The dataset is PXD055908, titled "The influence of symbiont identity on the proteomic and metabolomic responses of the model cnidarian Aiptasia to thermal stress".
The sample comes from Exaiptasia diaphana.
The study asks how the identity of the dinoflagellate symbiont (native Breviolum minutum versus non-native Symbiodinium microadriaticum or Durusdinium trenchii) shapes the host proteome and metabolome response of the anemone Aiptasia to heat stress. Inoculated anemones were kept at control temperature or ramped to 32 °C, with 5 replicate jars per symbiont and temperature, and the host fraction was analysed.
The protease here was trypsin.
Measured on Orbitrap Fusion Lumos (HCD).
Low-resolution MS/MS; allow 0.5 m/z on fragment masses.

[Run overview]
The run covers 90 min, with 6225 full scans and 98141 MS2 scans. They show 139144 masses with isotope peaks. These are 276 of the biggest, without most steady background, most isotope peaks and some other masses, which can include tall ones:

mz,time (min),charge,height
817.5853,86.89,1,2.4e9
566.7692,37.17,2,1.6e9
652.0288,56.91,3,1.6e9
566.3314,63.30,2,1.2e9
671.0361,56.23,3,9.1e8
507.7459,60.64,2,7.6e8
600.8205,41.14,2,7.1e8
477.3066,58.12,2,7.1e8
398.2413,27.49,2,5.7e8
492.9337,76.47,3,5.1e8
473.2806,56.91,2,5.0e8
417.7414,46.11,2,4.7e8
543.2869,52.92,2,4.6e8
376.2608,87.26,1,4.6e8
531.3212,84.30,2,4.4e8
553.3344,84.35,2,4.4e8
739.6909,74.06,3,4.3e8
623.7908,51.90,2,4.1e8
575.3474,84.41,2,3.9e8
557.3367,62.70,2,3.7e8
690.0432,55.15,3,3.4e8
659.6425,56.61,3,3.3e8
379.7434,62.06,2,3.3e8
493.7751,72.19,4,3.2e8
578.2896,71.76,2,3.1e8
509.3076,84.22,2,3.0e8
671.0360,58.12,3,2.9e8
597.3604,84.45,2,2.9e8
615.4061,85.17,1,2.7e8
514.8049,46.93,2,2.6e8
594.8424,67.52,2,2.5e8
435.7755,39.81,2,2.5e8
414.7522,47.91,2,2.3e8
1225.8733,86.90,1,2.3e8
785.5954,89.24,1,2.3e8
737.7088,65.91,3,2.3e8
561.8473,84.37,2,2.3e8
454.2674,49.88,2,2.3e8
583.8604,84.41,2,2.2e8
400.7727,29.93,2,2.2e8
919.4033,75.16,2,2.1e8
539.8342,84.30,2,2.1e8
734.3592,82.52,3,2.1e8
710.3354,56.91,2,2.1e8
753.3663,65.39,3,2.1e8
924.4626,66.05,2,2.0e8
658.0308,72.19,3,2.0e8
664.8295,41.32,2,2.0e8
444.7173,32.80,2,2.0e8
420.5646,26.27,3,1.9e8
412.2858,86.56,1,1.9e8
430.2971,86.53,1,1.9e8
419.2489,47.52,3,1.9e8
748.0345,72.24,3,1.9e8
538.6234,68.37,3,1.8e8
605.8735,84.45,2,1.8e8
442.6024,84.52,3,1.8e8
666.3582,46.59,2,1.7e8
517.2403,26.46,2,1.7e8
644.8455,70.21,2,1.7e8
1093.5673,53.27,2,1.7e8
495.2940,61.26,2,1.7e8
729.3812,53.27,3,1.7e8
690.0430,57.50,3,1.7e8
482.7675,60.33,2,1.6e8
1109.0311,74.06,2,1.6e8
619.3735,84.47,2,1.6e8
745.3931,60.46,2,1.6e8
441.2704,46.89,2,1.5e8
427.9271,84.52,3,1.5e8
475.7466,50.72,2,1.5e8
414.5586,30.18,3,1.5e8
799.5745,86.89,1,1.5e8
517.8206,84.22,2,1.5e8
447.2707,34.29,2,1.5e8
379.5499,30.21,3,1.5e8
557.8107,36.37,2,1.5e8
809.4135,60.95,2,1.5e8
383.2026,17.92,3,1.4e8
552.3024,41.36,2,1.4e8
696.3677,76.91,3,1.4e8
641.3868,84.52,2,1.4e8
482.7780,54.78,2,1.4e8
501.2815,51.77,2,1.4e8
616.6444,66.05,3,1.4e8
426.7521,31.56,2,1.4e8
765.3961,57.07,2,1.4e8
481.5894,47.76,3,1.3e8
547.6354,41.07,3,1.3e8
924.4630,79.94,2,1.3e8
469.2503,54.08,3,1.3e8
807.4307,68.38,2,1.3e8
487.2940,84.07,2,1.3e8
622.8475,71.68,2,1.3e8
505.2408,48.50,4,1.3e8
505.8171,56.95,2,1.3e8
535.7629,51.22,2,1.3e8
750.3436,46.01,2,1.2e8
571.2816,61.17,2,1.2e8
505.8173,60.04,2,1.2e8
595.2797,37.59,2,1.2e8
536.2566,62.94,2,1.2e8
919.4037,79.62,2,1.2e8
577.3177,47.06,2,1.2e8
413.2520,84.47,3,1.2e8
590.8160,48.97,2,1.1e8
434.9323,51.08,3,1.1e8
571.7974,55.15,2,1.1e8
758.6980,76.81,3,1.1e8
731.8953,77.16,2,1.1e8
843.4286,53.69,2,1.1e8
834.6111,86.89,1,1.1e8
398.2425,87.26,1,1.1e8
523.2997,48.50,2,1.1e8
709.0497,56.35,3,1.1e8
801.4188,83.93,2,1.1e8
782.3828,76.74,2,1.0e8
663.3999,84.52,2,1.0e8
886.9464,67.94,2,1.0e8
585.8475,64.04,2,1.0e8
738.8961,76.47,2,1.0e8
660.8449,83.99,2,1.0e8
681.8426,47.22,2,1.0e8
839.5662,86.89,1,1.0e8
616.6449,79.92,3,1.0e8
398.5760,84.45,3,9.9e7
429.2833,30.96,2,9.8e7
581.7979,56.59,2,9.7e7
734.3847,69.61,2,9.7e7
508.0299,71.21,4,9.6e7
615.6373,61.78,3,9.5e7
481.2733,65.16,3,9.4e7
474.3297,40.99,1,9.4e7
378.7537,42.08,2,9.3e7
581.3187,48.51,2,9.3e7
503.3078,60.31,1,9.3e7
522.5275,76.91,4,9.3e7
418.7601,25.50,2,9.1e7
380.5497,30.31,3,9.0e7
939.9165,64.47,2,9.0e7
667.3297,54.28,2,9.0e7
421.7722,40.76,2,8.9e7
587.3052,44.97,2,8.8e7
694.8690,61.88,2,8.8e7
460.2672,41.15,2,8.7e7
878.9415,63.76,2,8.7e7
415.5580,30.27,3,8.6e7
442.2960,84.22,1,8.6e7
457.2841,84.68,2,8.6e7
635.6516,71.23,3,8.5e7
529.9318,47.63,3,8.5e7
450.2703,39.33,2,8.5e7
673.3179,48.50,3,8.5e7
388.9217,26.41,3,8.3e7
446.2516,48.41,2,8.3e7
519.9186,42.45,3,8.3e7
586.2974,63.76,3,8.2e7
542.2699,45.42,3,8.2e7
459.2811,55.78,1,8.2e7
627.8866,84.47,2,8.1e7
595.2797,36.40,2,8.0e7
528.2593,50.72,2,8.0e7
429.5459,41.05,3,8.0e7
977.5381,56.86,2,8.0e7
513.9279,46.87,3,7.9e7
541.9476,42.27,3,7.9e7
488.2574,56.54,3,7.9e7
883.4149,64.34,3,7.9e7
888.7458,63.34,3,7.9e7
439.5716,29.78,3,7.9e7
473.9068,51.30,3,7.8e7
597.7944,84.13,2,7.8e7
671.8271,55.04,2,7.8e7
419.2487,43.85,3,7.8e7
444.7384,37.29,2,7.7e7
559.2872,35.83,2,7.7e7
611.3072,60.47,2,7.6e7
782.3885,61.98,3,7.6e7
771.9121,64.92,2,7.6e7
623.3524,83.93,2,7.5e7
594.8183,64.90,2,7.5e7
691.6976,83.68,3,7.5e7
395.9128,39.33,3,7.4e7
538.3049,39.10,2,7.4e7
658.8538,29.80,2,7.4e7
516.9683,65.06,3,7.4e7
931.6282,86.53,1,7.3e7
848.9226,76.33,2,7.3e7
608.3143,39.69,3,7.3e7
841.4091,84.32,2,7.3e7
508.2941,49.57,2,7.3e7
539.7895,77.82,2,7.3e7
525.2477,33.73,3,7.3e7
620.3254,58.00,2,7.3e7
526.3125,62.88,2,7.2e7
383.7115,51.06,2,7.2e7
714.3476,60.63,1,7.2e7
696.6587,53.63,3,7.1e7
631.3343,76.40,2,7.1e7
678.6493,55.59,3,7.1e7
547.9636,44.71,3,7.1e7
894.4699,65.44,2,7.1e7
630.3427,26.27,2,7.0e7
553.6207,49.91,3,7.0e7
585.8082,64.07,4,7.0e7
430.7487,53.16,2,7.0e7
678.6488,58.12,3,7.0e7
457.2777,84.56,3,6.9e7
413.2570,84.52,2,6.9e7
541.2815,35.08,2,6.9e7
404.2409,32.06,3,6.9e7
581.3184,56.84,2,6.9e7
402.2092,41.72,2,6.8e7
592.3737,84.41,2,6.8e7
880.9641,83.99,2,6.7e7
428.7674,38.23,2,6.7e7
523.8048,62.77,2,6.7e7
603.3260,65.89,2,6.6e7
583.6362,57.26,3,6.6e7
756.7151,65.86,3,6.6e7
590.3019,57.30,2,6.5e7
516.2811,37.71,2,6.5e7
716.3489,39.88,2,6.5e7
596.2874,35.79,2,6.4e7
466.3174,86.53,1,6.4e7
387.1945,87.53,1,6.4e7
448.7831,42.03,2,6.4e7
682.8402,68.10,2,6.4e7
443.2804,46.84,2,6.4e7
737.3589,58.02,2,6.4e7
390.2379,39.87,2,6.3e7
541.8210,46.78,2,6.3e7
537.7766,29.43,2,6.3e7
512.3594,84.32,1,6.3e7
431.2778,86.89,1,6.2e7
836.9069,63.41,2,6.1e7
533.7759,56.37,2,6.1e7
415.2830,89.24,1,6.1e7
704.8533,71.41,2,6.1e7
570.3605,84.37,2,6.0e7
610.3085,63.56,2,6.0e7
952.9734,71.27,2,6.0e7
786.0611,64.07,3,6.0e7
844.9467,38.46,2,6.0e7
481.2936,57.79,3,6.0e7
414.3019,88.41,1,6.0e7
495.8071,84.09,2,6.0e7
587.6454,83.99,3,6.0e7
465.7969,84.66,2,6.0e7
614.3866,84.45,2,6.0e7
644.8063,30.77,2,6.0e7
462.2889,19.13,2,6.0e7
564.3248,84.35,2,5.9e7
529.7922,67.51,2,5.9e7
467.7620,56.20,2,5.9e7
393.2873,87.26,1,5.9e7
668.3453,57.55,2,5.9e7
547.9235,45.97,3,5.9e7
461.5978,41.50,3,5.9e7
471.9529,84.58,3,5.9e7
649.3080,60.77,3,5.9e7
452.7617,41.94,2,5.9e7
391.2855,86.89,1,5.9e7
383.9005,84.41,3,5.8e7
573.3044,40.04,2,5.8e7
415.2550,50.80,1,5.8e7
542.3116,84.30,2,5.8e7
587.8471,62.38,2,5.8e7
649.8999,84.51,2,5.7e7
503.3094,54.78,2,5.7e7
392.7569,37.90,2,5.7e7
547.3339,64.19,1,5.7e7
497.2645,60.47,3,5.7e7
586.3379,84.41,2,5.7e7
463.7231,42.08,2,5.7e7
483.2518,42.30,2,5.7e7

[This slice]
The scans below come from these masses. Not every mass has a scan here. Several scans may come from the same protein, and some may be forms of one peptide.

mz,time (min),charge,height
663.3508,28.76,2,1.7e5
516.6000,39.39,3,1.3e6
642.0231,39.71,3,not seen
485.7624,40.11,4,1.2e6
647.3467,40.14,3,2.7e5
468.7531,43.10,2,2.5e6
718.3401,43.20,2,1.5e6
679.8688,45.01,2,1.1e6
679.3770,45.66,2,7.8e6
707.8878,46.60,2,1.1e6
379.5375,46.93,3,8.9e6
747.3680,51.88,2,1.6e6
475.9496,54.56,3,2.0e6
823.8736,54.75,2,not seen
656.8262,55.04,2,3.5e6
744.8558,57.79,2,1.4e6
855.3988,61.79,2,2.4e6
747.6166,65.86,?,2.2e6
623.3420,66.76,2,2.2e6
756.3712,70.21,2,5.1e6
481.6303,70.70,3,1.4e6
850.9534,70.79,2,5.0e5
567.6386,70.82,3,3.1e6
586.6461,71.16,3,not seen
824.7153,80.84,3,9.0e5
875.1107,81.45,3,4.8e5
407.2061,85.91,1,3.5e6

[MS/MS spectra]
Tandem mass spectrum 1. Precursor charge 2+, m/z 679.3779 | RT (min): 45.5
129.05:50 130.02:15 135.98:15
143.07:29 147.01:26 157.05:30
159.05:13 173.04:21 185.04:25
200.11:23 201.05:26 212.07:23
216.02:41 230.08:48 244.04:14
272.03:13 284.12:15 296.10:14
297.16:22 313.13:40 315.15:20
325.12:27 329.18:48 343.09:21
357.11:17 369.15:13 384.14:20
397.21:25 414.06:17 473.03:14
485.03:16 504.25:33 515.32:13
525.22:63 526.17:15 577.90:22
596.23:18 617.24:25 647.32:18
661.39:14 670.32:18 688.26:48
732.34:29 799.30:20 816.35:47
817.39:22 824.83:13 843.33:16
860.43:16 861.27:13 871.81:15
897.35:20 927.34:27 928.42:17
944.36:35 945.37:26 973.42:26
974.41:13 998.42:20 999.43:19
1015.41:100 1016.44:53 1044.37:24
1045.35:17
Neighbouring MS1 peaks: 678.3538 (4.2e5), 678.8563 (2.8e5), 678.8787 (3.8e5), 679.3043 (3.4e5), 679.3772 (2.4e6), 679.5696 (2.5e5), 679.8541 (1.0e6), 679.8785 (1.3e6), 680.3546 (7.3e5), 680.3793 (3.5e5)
Top candidate: AASIAQQALSNGVK
Est. probability: 0.99
Peak identities:
y1-H2O 129.05
b2 143.07
y1 147.01
b3-H2O 212.07
b3 230.08
a4 315.15
b4-H2O 325.12
b4 343.09
b5 414.06
y5 504.25
b6-NH3 525.22
b6-NH3 13C 526.17
y6 617.24
y7 688.26
y8-NH3 799.30
y8 816.35
y8 13C 817.39
y9-NH3 927.34
y9-NH3 13C 928.42
y9 944.36
y9 13C 945.37
y10-NH3 998.42
y10 1015.41
y10 13C 1016.44

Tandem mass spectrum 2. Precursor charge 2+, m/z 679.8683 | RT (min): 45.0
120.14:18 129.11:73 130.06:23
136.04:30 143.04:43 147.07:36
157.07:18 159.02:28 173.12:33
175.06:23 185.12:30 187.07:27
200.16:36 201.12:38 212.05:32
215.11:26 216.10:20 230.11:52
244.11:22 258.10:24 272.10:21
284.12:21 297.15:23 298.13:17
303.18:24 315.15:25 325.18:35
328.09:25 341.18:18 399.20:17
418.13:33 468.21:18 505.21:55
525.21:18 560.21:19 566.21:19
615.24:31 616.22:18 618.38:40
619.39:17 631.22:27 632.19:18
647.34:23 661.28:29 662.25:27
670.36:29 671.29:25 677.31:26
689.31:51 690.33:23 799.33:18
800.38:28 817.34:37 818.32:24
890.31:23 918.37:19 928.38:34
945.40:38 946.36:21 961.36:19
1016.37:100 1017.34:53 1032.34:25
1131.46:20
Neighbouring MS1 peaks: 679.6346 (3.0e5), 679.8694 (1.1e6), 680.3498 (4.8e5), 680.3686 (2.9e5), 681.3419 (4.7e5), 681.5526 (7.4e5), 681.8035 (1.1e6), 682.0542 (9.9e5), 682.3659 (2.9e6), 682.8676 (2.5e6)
Relative to scan 1, the neutral mass is about 0.98 Da heavier. Recurring here: scan 1's b2, b3 and y1.
Top candidate: AASIAQQALSN[+0.9840]GVK
Est. probability: 0.98
Peak identities:
y1-H2O 129.11
b2 143.04
y1 147.07
b3-H2O 212.05
b3 230.11
y3 303.18
a4 315.15
b4-H2O 325.18
y4 418.13
y5 505.21
b6-NH3 525.21
y6 618.38
y6 13C 619.39
b7 670.36
y7 689.31
y7 13C 690.33
y8-H2O 799.33
y8-NH3 800.38
y8 817.34
y8 13C 818.32
y9 945.40
y9 13C 946.36
y10 1016.37
y10 13C 1017.34

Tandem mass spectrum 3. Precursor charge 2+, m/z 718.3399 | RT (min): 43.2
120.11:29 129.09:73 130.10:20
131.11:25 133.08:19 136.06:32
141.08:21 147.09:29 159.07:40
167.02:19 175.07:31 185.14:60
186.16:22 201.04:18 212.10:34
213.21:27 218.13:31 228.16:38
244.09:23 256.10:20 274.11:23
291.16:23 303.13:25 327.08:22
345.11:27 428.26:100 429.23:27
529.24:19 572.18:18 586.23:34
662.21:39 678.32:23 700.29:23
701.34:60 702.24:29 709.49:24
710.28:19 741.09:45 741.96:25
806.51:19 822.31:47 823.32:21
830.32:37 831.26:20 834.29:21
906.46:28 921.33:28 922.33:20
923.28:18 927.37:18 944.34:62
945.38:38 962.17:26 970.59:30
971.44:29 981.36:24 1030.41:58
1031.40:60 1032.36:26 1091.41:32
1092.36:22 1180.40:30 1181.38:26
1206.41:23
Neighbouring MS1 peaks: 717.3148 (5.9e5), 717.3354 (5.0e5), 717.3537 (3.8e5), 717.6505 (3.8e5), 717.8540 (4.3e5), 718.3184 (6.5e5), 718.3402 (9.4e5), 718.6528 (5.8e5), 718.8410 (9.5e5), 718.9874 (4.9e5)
Top candidate: ASADFNEDGTPLAK
Est. probability: 0.99
Peak identities:
imm. F 120.11
y1-H2O 129.09
a2 131.11
b2-H2O 141.08
y1 147.09
b2 159.07
y2-NH3 201.04
b3-H2O 212.10
y2 218.13
b4-H2O 327.08
b4 345.11
y4 428.26
y4 13C 429.23
y5 529.24
y6 586.23
y7 701.34
y7 13C 702.24
precursor-H2O^2 709.49
y8 830.32
y8 13C 831.26
y9-NH3 927.37
y9 944.34
y9 13C 945.38
y10 1091.41
y10 13C 1092.36
y11 1206.41

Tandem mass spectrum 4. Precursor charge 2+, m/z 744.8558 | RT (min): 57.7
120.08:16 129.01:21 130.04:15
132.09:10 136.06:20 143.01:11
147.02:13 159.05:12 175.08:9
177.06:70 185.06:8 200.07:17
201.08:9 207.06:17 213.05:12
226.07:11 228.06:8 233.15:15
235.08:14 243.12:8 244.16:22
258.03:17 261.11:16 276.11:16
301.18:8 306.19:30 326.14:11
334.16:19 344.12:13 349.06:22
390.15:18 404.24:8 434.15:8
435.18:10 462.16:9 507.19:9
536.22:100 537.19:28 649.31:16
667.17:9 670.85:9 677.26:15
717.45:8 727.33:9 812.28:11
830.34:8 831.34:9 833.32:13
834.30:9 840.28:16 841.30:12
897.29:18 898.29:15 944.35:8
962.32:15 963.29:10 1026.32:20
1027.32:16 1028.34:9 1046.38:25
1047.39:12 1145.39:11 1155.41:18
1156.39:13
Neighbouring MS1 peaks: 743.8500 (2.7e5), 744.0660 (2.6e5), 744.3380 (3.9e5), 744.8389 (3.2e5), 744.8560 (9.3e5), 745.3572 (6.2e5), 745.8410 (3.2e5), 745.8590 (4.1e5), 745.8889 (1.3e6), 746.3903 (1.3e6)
Top candidate: [+57.0215]-FETNQYIPYEK
Est. probability: 0.85
Peak identities:
imm. F 120.08
y1-H2O 129.01
imm. Y 136.06
y1 147.02
a1 177.06
y2 276.11
a2 306.19
b2 334.16
b3 435.18
y4 536.22
y4 13C 537.19
y5 649.31
b5 677.26
y6 812.28
b6 840.28
y9 1155.41
y9 13C 1156.39

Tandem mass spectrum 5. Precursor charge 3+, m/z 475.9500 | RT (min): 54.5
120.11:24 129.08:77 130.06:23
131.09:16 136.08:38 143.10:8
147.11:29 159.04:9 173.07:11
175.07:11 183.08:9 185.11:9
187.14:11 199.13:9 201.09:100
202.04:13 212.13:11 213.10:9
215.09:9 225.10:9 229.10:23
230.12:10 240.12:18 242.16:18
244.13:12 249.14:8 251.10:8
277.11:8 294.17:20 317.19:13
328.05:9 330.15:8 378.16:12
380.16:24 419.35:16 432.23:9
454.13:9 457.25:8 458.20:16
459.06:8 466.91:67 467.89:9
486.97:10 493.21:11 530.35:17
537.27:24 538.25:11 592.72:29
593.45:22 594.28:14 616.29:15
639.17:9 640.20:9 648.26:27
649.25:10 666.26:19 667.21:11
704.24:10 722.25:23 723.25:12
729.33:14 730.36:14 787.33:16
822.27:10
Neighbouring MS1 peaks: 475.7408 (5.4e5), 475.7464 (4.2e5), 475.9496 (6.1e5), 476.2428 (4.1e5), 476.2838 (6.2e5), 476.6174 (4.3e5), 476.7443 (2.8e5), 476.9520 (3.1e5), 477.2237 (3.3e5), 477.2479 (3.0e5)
Top candidate: IQPDDKISLVGLK
Est. probability: 0.99
Peak identities:
y1-H2O 129.08
y1 147.11
b2-NH3 225.10
b2 242.16
y3 317.19
b4 454.13
y9^2 486.97
y6 616.29

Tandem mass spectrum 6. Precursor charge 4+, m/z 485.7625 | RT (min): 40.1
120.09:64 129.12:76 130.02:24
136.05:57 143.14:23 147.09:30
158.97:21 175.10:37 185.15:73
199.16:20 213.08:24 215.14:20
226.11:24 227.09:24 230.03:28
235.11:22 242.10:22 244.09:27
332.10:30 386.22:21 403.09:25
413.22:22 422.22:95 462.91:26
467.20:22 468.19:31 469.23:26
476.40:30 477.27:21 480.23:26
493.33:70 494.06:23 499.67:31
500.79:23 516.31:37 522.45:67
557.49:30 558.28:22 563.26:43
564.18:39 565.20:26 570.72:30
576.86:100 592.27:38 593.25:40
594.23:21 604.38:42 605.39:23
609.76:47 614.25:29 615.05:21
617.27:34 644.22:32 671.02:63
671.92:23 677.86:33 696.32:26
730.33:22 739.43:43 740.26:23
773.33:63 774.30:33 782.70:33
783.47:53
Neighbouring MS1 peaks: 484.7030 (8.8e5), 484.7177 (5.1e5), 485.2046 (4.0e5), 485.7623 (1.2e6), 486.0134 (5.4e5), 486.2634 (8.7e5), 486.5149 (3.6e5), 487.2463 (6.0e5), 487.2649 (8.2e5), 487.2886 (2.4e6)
Top candidate: IVYSHLDNPKEQEIVR
Est. probability: 0.99
Peak identities:
imm. Y 136.05
y1 175.10
a2 185.15
b2 213.08
y12^3 493.33
y8^2 499.67
y4 516.31
y13^3 522.45
y14^3 576.86
y15^3 609.76
y10^2 614.25
y5 644.22
y11^2 671.02
y12^2 739.43
y6 773.33
y6 13C 774.30
y13^2 782.70

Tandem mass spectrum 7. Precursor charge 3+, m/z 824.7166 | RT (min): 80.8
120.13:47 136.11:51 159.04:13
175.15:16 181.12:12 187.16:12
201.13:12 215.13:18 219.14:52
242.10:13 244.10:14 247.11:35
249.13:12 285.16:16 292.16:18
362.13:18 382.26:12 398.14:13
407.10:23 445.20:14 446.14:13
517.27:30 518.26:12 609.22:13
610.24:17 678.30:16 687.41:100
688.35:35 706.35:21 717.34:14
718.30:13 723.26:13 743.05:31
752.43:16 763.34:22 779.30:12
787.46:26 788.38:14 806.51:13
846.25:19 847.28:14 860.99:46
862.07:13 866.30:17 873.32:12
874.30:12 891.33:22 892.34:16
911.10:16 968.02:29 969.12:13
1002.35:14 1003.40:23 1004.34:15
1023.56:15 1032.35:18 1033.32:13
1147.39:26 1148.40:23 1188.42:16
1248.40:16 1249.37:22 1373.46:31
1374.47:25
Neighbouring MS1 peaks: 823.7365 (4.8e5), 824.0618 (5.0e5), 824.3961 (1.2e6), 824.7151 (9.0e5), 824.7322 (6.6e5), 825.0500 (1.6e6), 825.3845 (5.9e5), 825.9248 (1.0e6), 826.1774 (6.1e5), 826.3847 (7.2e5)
Top candidate: VFYQDVFAEPEGSHSFDGVWR
Est. probability: 0.99
Peak identities:
imm. F 120.13
imm. Y 136.11
imm. W 159.04
y1 175.15
y2^2 181.12
a2 219.14
b2 247.11
y4 517.27
y4 13C 518.26
y12-H2O^2 678.30
y12^2 687.41
y19^3 or y13-H2O^2 743.05
y6 779.30
y14^2 787.46
y15^2 860.99
y7 866.30
y17^2 968.02
y8 1003.40
y8 13C 1004.34
y18^2 1032.35
y10 1147.39
y10 13C 1148.40
y12 1373.46
y12 13C 1374.47

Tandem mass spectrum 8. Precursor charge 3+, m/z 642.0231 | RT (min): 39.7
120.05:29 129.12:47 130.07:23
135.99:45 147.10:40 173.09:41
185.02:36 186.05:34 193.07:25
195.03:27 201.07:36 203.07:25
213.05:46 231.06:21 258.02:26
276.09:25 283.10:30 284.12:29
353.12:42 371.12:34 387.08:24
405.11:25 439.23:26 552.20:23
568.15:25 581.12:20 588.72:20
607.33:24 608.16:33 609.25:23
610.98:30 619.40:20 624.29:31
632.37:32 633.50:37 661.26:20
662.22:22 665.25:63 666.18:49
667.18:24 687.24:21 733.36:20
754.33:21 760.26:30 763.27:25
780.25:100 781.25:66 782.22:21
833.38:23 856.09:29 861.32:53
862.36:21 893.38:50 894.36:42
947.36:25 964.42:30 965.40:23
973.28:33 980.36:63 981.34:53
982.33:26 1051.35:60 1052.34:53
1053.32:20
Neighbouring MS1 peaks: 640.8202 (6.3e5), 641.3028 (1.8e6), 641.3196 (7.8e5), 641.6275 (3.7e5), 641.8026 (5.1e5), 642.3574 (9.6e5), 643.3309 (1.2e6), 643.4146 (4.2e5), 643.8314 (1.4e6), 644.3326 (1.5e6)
Top candidate: NVVRPVPTTVTVQQEEK
Est. probability: 0.99
Peak identities:
y1-H2O 129.12
y1 147.10
y3^2 203.07
y2-H2O 258.02
y2 276.09
y3-H2O 387.08
y3 405.11
b12^2 632.37
y5 661.26
b6 665.25
y6 760.26
y15^2 856.09
y7 861.32
y7 13C 862.36
b9 964.42
b9 13C 965.40

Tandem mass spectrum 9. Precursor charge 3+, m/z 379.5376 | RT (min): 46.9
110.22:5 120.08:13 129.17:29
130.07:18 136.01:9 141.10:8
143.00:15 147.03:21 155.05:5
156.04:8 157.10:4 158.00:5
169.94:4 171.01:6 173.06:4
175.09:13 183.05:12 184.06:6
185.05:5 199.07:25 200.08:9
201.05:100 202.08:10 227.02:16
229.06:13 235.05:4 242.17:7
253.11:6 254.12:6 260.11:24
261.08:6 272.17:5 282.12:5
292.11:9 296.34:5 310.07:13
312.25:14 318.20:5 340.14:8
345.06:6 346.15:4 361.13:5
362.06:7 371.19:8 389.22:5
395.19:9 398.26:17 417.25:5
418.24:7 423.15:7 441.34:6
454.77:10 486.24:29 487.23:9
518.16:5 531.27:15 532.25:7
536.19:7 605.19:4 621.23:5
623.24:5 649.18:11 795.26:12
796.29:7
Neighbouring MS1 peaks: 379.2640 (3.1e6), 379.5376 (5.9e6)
Top candidate: DLLGDHPELK
Est. probability: 0.99
Peak identities:
y1 147.03
a2 201.05
b2 229.06
y2 260.11
y5^2 312.25
y7^2 398.26
y8^2 454.77
y4 486.24
y4 13C 487.23
y5 623.24
y7 795.26
y7 13C 796.29

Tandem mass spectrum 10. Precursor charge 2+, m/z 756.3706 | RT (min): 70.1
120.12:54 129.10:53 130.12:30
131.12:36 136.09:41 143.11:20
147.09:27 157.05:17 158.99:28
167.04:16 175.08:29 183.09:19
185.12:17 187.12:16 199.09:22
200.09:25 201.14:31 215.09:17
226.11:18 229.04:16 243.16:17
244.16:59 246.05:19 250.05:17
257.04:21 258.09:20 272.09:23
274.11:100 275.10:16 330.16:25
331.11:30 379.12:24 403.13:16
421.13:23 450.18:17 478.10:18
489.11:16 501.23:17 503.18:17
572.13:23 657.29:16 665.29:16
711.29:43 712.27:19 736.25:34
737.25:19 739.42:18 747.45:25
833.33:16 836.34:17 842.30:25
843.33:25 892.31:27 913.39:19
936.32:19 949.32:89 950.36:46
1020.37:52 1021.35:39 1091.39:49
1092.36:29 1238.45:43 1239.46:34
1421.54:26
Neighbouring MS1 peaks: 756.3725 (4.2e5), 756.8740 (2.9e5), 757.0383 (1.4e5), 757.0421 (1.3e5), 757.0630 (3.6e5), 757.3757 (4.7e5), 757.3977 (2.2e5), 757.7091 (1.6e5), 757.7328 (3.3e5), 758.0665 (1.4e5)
Top candidate: LC[+57.0215]FAAGGVAFEDVR
Est. probability: 0.99
Peak identities:
imm. F 120.12
y1-H2O 157.05
y1 175.08
a2 246.05
y2-NH3 257.04
y2 274.11
b3-H2O 403.13
b3 421.13
y5 665.29
y6 736.25
y6 13C 737.25
precursor-H2O^2 747.45
y8 892.31
y9 949.32
y9 13C 950.36
y10 1020.37
y10 13C 1021.35
y11 1091.39
y11 13C 1092.36
y12 or b12 1238.45

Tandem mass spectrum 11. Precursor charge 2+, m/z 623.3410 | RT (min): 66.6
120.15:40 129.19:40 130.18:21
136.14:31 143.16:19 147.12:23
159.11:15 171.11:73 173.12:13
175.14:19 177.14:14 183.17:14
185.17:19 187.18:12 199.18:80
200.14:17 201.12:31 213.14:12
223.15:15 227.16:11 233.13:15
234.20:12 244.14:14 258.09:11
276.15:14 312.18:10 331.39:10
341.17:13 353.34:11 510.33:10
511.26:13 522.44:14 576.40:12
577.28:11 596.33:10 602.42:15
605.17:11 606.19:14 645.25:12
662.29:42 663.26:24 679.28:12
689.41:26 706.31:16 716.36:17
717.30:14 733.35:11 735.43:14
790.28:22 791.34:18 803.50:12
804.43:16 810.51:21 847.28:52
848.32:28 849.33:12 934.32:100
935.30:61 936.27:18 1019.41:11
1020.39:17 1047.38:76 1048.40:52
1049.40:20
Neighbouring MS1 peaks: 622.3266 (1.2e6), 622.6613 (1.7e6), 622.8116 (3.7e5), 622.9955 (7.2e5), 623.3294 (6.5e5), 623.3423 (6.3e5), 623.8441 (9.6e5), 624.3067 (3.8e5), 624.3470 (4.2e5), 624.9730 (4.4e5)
Top candidate: VVLSGGAPWGFR
Est. probability: 0.99
Peak identities:
imm. F 120.15
imm. W 159.11
a2 171.11
y1 175.14
b2 199.18
b3 312.18
y5-NH3 645.25
y5 662.29
y6 733.35
y7 790.28
y8 847.28
y8 13C 848.32
y9 934.32
y9 13C 935.30
y10 1047.38
y10 13C 1048.40

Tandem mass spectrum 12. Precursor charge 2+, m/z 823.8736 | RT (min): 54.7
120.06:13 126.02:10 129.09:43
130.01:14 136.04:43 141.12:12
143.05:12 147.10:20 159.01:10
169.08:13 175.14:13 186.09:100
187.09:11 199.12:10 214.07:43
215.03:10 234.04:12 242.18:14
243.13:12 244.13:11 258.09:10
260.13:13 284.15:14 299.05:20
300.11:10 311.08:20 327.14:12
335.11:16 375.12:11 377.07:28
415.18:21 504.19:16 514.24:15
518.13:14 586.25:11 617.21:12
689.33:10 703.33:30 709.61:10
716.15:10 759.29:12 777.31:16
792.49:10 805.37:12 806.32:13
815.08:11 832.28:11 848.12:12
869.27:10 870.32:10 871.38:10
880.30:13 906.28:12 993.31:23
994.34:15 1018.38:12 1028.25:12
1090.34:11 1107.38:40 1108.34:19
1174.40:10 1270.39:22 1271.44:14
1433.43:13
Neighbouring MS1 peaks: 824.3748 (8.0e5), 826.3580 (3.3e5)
Top candidate: NVYYNSEC[+57.0215]IEDIK
Est. probability: 0.99
Peak identities:
y1-H2O 129.09
imm. Y 136.04
y1 147.10
a2 186.09
b2 214.07
y2-H2O 242.18
y2 260.13
y3 375.12
b3 377.07
y4 504.19
y5 617.21
y6-H2O 759.29
y6 777.31
precursor-H2O^2 815.08
b7 870.32
y7 906.28
y8 993.31
y8 13C 994.34
y9 1107.38
y9 13C 1108.34
y10 1270.39
y10 13C 1271.44
y11 1433.43

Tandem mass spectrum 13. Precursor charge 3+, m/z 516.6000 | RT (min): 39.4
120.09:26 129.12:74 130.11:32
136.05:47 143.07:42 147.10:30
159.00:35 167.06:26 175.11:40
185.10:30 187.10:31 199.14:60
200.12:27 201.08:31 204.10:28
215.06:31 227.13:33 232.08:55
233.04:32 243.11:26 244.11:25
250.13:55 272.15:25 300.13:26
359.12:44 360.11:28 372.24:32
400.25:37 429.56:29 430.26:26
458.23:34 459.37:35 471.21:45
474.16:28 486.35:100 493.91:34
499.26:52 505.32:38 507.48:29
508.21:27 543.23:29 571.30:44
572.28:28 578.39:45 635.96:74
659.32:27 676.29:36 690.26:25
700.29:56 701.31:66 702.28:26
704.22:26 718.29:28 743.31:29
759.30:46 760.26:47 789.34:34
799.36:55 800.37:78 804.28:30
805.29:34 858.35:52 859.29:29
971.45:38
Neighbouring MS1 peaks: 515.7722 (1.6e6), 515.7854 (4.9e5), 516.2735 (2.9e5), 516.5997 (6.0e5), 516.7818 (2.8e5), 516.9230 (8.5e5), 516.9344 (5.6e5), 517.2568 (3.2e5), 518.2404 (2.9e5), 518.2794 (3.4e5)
Top candidate: NYDAIIDSGKAPQR
Est. probability: 0.99
Peak identities:
imm. Y 136.05
y1 175.11
a2 250.13
y5^2 300.13
y7^2 372.24
y3 400.25
y8^2 429.56
y4 471.21
y9^2 486.35
y10^2 543.23
y11^2 578.39
y12^2 635.96
b6 690.26
y7 743.31
b7 805.29
y8 858.35
y8 13C 859.29
y9 971.45

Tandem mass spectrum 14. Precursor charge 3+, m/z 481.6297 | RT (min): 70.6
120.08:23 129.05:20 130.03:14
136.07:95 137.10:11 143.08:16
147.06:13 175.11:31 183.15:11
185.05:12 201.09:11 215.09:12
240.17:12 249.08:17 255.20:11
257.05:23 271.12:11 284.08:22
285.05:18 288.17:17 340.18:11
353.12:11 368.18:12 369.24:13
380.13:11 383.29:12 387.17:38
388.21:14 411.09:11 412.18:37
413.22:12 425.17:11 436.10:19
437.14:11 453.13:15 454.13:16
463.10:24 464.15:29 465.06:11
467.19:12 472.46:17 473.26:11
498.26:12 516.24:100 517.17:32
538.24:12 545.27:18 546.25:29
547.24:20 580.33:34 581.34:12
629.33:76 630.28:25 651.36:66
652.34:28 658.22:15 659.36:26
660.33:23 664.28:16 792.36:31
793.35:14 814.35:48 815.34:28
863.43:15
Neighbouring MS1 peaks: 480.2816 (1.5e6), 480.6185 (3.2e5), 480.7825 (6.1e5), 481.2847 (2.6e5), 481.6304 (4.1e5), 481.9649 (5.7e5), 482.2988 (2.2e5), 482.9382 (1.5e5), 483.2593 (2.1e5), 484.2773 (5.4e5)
Top candidate: KGIIPAAYLEVLR
Est. probability: 0.99
Peak identities:
imm. Y 136.07
y1 175.11
b5^2 255.20
a3 or y2-NH3 271.12
y2 288.17
y3-H2O 369.24
y3 387.17
y3 13C 388.21
b4 412.18
b4 13C 413.22
b9^2 464.15
y4-H2O 498.26
y4 516.24
y4 13C 517.17
b6 580.33
b6 13C 581.34
y5 629.33
y5 13C 630.28
b7 651.36
b7 13C 652.34
y6 792.36
y6 13C 793.35
b8 814.35
b8 13C 815.34
y7 863.43

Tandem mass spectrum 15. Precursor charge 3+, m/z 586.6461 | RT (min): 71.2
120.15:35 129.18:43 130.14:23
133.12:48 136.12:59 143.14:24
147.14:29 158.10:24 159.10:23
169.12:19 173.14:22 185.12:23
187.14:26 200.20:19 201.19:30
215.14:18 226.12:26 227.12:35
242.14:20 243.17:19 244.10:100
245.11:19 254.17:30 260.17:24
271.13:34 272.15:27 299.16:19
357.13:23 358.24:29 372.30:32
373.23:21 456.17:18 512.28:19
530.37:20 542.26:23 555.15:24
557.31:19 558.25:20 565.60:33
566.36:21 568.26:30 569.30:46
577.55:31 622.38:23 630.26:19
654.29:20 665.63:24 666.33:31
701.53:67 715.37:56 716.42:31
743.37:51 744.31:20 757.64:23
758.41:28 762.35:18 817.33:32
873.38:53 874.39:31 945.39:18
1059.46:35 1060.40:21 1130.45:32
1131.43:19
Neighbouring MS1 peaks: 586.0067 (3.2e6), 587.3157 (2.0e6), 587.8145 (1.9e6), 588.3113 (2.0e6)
Top candidate: DQIASLANQYSH[+57.0215]ILK
Est. probability: 0.70
Peak identities:
imm. Y 136.12
y1 147.14
y3^2 187.14
y2-H2O 242.14
b2 244.10
y2 260.17
b3 357.13
y8^2 530.37
y9^2 565.60
y10^2 622.38
y5 654.29
y11^2 666.33
y12^2 701.53
y13^2 758.41
y6 817.33
y7 945.39
y8 1059.46
y8 13C 1060.40
y9 1130.45
y9 13C 1131.43

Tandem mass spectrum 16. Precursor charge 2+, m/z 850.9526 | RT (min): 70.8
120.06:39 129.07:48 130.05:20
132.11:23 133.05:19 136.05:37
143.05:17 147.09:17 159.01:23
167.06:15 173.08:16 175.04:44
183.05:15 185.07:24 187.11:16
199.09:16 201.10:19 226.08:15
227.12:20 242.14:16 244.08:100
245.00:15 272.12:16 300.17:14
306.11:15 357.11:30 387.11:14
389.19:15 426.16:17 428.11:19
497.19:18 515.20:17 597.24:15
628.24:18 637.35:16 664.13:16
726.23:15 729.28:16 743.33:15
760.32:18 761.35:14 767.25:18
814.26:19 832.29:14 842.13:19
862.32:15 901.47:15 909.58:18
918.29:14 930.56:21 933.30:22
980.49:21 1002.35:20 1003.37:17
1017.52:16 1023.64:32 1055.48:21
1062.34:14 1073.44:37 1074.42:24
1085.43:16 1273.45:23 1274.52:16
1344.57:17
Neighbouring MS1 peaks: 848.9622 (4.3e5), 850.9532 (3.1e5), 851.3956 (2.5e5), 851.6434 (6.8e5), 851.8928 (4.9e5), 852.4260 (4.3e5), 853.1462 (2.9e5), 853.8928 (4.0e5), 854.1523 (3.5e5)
Top candidate: DQIASLANQYSHILK
Est. probability: 0.99
Peak identities:
y1-H2O 129.07
imm. Y 136.05
y1 147.09
b2-H2O 226.08
b2-NH3 227.12
y2-H2O 242.14
b2 244.08
b3 357.11
b4 428.11
b5-H2O 497.19
b5 515.20
y5 597.24
b6 628.24
y11^2 637.35
y13^2 729.28
y6-NH3 743.33
y6 760.32
precursor-H2O^2 842.13
y8 1002.35
y9-H2O 1055.48
y9 1073.44
y9 13C 1074.42
y11 1273.45
y11 13C 1274.52
y12 1344.57

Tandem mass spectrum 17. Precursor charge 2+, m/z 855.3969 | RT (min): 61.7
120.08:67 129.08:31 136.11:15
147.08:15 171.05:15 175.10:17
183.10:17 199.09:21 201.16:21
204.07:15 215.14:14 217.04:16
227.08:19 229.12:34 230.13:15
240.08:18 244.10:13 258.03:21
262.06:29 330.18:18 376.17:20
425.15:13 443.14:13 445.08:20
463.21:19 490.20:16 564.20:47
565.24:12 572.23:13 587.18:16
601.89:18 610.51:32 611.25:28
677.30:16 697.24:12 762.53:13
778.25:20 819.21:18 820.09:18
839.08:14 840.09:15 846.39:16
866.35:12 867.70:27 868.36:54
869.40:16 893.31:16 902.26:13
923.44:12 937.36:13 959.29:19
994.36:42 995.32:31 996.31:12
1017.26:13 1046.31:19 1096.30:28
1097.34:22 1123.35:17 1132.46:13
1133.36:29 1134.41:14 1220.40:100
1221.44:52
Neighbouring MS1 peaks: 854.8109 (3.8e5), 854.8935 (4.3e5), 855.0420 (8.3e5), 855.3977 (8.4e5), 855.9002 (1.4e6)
Top candidate: LDFNPETDTITGSDGK
Est. probability: 0.99
Peak identities:
imm. F 120.08
y1-H2O 129.08
y1 147.08
a2 201.16
y2 204.07
b2 229.12
b3 376.17
y5-H2O 445.08
y5 463.21
b4 490.20
y6 564.20
y6 13C 565.24
b5 587.18
y12^2 610.51
y7 677.30
y8 778.25
precursor-H2O^2 846.39
y9 893.31
y10 994.36
y10 13C 995.32
y11 1123.35
y12 1220.40
y12 13C 1221.44

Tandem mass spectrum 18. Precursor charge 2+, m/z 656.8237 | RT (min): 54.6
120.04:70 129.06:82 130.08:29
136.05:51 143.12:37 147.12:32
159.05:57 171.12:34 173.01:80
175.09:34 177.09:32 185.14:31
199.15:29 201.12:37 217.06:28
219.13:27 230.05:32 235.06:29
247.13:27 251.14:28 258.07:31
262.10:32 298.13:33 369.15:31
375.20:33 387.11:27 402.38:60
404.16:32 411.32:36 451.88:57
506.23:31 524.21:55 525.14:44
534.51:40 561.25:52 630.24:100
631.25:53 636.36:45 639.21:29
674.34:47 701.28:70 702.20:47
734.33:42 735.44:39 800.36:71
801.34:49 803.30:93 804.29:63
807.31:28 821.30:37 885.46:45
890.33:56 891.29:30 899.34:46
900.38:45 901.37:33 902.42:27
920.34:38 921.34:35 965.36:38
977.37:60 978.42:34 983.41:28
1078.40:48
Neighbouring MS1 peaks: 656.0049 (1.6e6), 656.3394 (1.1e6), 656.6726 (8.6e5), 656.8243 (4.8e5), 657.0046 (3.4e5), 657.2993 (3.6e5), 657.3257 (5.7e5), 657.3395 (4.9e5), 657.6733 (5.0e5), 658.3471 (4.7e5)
Top candidate: FSTSSEIADLSR
Est. probability: 0.99
Peak identities:
y1 175.09
b2-H2O 217.06
b2 235.06
y2 262.10
y3 375.20
y5 561.25
b6 639.21
y6 674.34
y7 803.30
y7 13C 804.29
y8 890.33
y8 13C 891.29
b9-H2O 920.34
y9 977.37
y9 13C 978.42
y10 1078.40

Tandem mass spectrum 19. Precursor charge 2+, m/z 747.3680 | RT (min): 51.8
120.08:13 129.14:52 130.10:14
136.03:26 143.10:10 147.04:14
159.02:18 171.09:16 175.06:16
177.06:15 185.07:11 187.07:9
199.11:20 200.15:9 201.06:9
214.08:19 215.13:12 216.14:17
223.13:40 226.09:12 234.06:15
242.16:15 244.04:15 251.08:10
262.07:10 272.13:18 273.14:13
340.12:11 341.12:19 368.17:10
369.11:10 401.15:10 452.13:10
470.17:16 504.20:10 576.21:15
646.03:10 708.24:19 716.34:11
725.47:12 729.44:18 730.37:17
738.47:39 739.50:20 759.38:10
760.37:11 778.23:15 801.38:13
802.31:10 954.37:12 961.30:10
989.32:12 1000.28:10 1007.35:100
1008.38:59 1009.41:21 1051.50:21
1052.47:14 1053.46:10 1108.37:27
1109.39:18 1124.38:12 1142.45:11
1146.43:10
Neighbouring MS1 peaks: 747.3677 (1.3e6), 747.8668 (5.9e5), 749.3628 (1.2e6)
Top candidate: QSGLTPSDSFEVAR
Est. probability: 0.90
Peak identities:
imm. F 120.08
y1 175.06
b4-H2O 368.17
b5-NH3 470.17
y9^2 504.20
y6 708.24
precursor-H2O^2 738.47
y9-H2O 989.32
y9 1007.35
y9 13C 1008.38
y10 1108.37
y10 13C 1109.39

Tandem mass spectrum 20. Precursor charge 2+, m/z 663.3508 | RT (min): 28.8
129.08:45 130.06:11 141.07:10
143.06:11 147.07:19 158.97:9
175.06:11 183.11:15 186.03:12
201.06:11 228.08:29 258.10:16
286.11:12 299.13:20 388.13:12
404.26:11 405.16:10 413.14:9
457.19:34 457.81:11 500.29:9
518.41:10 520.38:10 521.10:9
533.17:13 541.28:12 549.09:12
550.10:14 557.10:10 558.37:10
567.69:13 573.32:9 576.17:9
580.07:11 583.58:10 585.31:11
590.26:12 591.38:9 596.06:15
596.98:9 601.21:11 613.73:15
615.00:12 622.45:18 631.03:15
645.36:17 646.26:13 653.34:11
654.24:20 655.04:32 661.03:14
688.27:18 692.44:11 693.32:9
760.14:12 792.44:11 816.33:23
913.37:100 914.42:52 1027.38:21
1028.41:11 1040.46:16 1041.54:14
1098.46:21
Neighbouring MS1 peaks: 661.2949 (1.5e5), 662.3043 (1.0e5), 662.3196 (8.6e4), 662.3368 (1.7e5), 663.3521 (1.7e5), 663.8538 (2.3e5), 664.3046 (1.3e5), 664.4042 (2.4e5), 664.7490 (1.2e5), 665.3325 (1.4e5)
Top candidate: INANPGASQGQLR
Est. probability: 0.99
Peak identities:
y1 175.06
b2 228.08
b3 299.13
b4 413.14
y9^2 457.19
b6-H2O 549.09
y5 601.21
precursor-H2O^2 654.24
y6 688.27
y8 816.33
y9 913.37
y9 13C 914.42
y10 1027.38
y10 13C 1028.41
y11 1098.46

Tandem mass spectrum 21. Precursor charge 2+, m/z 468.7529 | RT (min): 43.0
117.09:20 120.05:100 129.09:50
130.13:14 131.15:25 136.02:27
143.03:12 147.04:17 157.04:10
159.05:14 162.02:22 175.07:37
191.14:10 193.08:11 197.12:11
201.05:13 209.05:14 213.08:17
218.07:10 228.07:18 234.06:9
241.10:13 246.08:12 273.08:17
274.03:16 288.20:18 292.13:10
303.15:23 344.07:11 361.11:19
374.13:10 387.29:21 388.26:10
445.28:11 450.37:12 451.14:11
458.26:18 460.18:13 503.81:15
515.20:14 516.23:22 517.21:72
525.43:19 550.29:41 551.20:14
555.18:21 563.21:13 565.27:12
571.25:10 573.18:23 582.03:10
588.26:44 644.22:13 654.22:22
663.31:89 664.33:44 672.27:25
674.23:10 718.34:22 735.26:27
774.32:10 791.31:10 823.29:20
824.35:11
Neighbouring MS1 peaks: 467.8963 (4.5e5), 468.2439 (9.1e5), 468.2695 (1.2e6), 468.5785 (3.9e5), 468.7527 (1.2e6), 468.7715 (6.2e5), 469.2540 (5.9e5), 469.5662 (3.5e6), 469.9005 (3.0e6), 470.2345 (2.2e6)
Top candidate: LC[+57.0215]FAAAGVK
Est. probability: 0.99
Peak identities:
imm. F 120.05
y1-H2O 129.09
y1 147.04
y2-H2O 228.07
y2 or a2 246.08
y3 303.15
y4 374.13
y5 445.28
y6 516.23
b5 563.21
y7 663.31
y7 13C 664.33
y8 823.29
y8 13C 824.35

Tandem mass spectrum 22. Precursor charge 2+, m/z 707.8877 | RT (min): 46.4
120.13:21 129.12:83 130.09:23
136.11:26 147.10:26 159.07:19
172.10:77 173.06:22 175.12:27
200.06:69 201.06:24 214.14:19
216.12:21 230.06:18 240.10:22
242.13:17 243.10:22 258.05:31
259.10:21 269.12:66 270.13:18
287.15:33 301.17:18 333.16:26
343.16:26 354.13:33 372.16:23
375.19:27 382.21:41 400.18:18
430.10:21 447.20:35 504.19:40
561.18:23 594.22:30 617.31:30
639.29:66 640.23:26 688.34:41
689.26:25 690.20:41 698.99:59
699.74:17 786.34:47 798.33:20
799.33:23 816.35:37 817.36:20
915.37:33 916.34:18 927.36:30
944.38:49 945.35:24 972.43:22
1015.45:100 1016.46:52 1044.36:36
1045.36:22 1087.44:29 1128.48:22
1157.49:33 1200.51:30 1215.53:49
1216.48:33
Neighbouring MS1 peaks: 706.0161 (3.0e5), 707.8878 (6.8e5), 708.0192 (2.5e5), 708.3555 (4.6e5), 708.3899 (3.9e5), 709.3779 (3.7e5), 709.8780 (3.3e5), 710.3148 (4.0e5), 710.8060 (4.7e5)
Relative to scan 1, the neutral mass is about 57.02 Da heavier. Recurring here: that scan's y1, y5, y6, y7, y8, y9 and y10. Shifted by that mass: scan 1's b2 to 200.06, b3 to 287.15, b4 to 400.18.
Top candidate: [+57.0215]-AASIAQQALSNGVK
Est. probability: 0.55
Peak identities:
b1 or y1-H2O 129.12
y1 147.10
a2 172.10
b2 200.06
b3-H2O 269.12
b3 287.15
a4 372.16
b4-H2O 382.21
b4 400.18
y5 504.19
y6 617.31
y7 688.34
precursor-H2O^2 698.99
b8 798.33
y8-NH3 799.33
y8 816.35
y8 13C 817.36
y9 944.38
y9 13C 945.35
y10 1015.45
y10 13C 1016.46
y11 1128.48
y12 1215.53
y12 13C 1216.48

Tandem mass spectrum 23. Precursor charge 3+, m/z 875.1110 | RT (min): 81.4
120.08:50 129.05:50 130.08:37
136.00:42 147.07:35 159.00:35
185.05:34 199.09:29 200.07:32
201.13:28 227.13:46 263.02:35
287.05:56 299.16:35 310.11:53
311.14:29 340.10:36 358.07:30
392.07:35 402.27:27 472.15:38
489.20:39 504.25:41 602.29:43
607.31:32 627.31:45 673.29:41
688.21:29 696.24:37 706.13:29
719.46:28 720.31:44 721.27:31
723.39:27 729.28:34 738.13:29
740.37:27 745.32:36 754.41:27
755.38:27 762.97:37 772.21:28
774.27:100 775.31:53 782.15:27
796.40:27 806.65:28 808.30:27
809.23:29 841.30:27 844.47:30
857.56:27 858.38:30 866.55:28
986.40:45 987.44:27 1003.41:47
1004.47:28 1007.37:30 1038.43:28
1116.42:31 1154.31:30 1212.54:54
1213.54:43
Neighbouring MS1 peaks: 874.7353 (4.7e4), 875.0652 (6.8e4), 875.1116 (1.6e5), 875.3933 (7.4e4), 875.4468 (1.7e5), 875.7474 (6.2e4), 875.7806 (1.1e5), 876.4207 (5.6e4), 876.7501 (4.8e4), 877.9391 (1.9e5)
Top candidate: [+57.0215]-NDANPETHAFVASPEIVTALSIGGR
Est. probability: 0.55
Alternative assignments: ND[+57.0215]ANPETHAFVASPEIVTALSIGGR (prob. 0.20)
The site of the modification is ambiguous.
Peak identities for the first candidate:
imm. F 120.08
b2 287.05
b3 358.07
y4 402.27
b4 472.15
y5 489.20
b9^2 504.25
y6 602.29
y12^2 607.31
b11^2 627.31
y7 673.29
b13^2 706.13
y8 774.27
y8 13C 775.31
b7-NH3 782.15
y16^2 809.23
y17^2 844.47
y10 986.40
y10 13C 987.44
b9 1007.37
b10 1154.31
y12 1212.54
y12 13C 1213.54

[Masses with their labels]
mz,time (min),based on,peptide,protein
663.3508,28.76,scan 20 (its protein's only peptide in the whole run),INANPGASQGQLR,dCMP deaminase (A0A913XIQ5) (rests on one peptide)
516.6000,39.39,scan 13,NYDAIIDSGKAPQR,Glycine N-methyltransferase (A0A913XBK0)
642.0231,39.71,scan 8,NVVRPVPTTVTVQQEEK,Uncharacterized protein (A0A913WTT2)
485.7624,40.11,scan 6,IVYSHLDNPKEQEIVR,"Aconitate hydratase, mitochondrial (A0A913X5C2)"
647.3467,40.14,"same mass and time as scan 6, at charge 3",IVYSHLDNPKEQEIVR,"Aconitate hydratase, mitochondrial (A0A913X5C2)"
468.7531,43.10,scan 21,LC[+57.0215]FAAAGVK,a variant or close relative of glutathione transferase (A0A913XBA4)
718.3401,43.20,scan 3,ASADFNEDGTPLAK,Glycine N-methyltransferase (A0A913XBK0)
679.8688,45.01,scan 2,AASIAQQALSN[+0.9840]GVK,"Aconitate hydratase, mitochondrial (A0A913X5C2)"
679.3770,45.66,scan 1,AASIAQQALSNGVK,"Aconitate hydratase, mitochondrial (A0A913X5C2)"
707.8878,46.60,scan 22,[+57.0215]-AASIAQQALSNGVK (uncertain),"Aconitate hydratase, mitochondrial (A0A913X5C2), if the peptide is right"
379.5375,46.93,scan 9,DLLGDHPELK,glutathione transferase (A0A913XBA4)
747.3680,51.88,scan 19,QSGLTPSDSFEVAR,glutathione transferase (A0A913XBA4)
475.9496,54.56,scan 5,IQPDDKISLVGLK,"Aconitate hydratase, mitochondrial (A0A913X5C2)"
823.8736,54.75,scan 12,NVYYNSEC[+57.0215]IEDIK,Glycine N-methyltransferase (A0A913XBK0)
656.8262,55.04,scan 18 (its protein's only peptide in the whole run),FSTSSEIADLSR,Thioredoxin domain-containing protein 12 (A0A913WPW5) (rests on one peptide)
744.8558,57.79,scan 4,[+57.0215]-FETNQYIPYEK,"Aconitate hydratase, mitochondrial (A0A913X5C2)"
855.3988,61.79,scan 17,LDFNPETDTITGSDGK,"Aconitate hydratase, mitochondrial (A0A913X5C2)"
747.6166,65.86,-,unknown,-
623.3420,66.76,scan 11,VVLSGGAPWGFR,Uncharacterized protein (A0A913WTT2)
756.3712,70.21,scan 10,LC[+57.0215]FAAGGVAFEDVR,glutathione transferase (A0A913XBA4)
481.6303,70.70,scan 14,KGIIPAAYLEVLR,Uncharacterized protein (A0A913WTT2)
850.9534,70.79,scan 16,DQIASLANQYSHILK,"Aconitate hydratase, mitochondrial (A0A913X5C2)"
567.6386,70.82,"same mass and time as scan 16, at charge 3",DQIASLANQYSHILK,"Aconitate hydratase, mitochondrial (A0A913X5C2)"
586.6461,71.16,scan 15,DQIASLANQYSH[+57.0215]ILK (uncertain),"Aconitate hydratase, mitochondrial (A0A913X5C2), if the peptide is right"
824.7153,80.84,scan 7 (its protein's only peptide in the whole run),VFYQDVFAEPEGSHSFDGVWR,Caveolin (A0A913XX73) (rests on one peptide)
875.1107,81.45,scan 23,[+57.0215]-NDANPETHAFVASPEIVTALSIGGR (uncertain),"Aconitate hydratase, mitochondrial (A0A913X5C2), if the peptide is right"
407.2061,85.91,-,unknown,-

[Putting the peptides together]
- Scans 1, 2, 4, 5, 6, 16 and 17: 6 peptides of Aconitate hydratase, mitochondrial (A0A913X5C2). These scans cover residues 37-47, 69-84, 313-327, 396-409, 505-520 and 718-730 of its 778 residues. Scans 15, 22 and 23 may belong here too.
- Scans 3, 12 and 13: 3 peptides of Glycine N-methyltransferase (A0A913XBK0). These scans cover residues 179-205 and 229-242 of its 315 residues.
- Scans 8, 11 and 14: 3 peptides of Uncharacterized protein (A0A913WTT2). These scans cover residues 9-20, 488-504 and 731-743 of its 916 residues.
- Scans 9, 10, 19 and 21: 4 peptides of glutathione transferase (A0A913XBA4) or of its close relatives.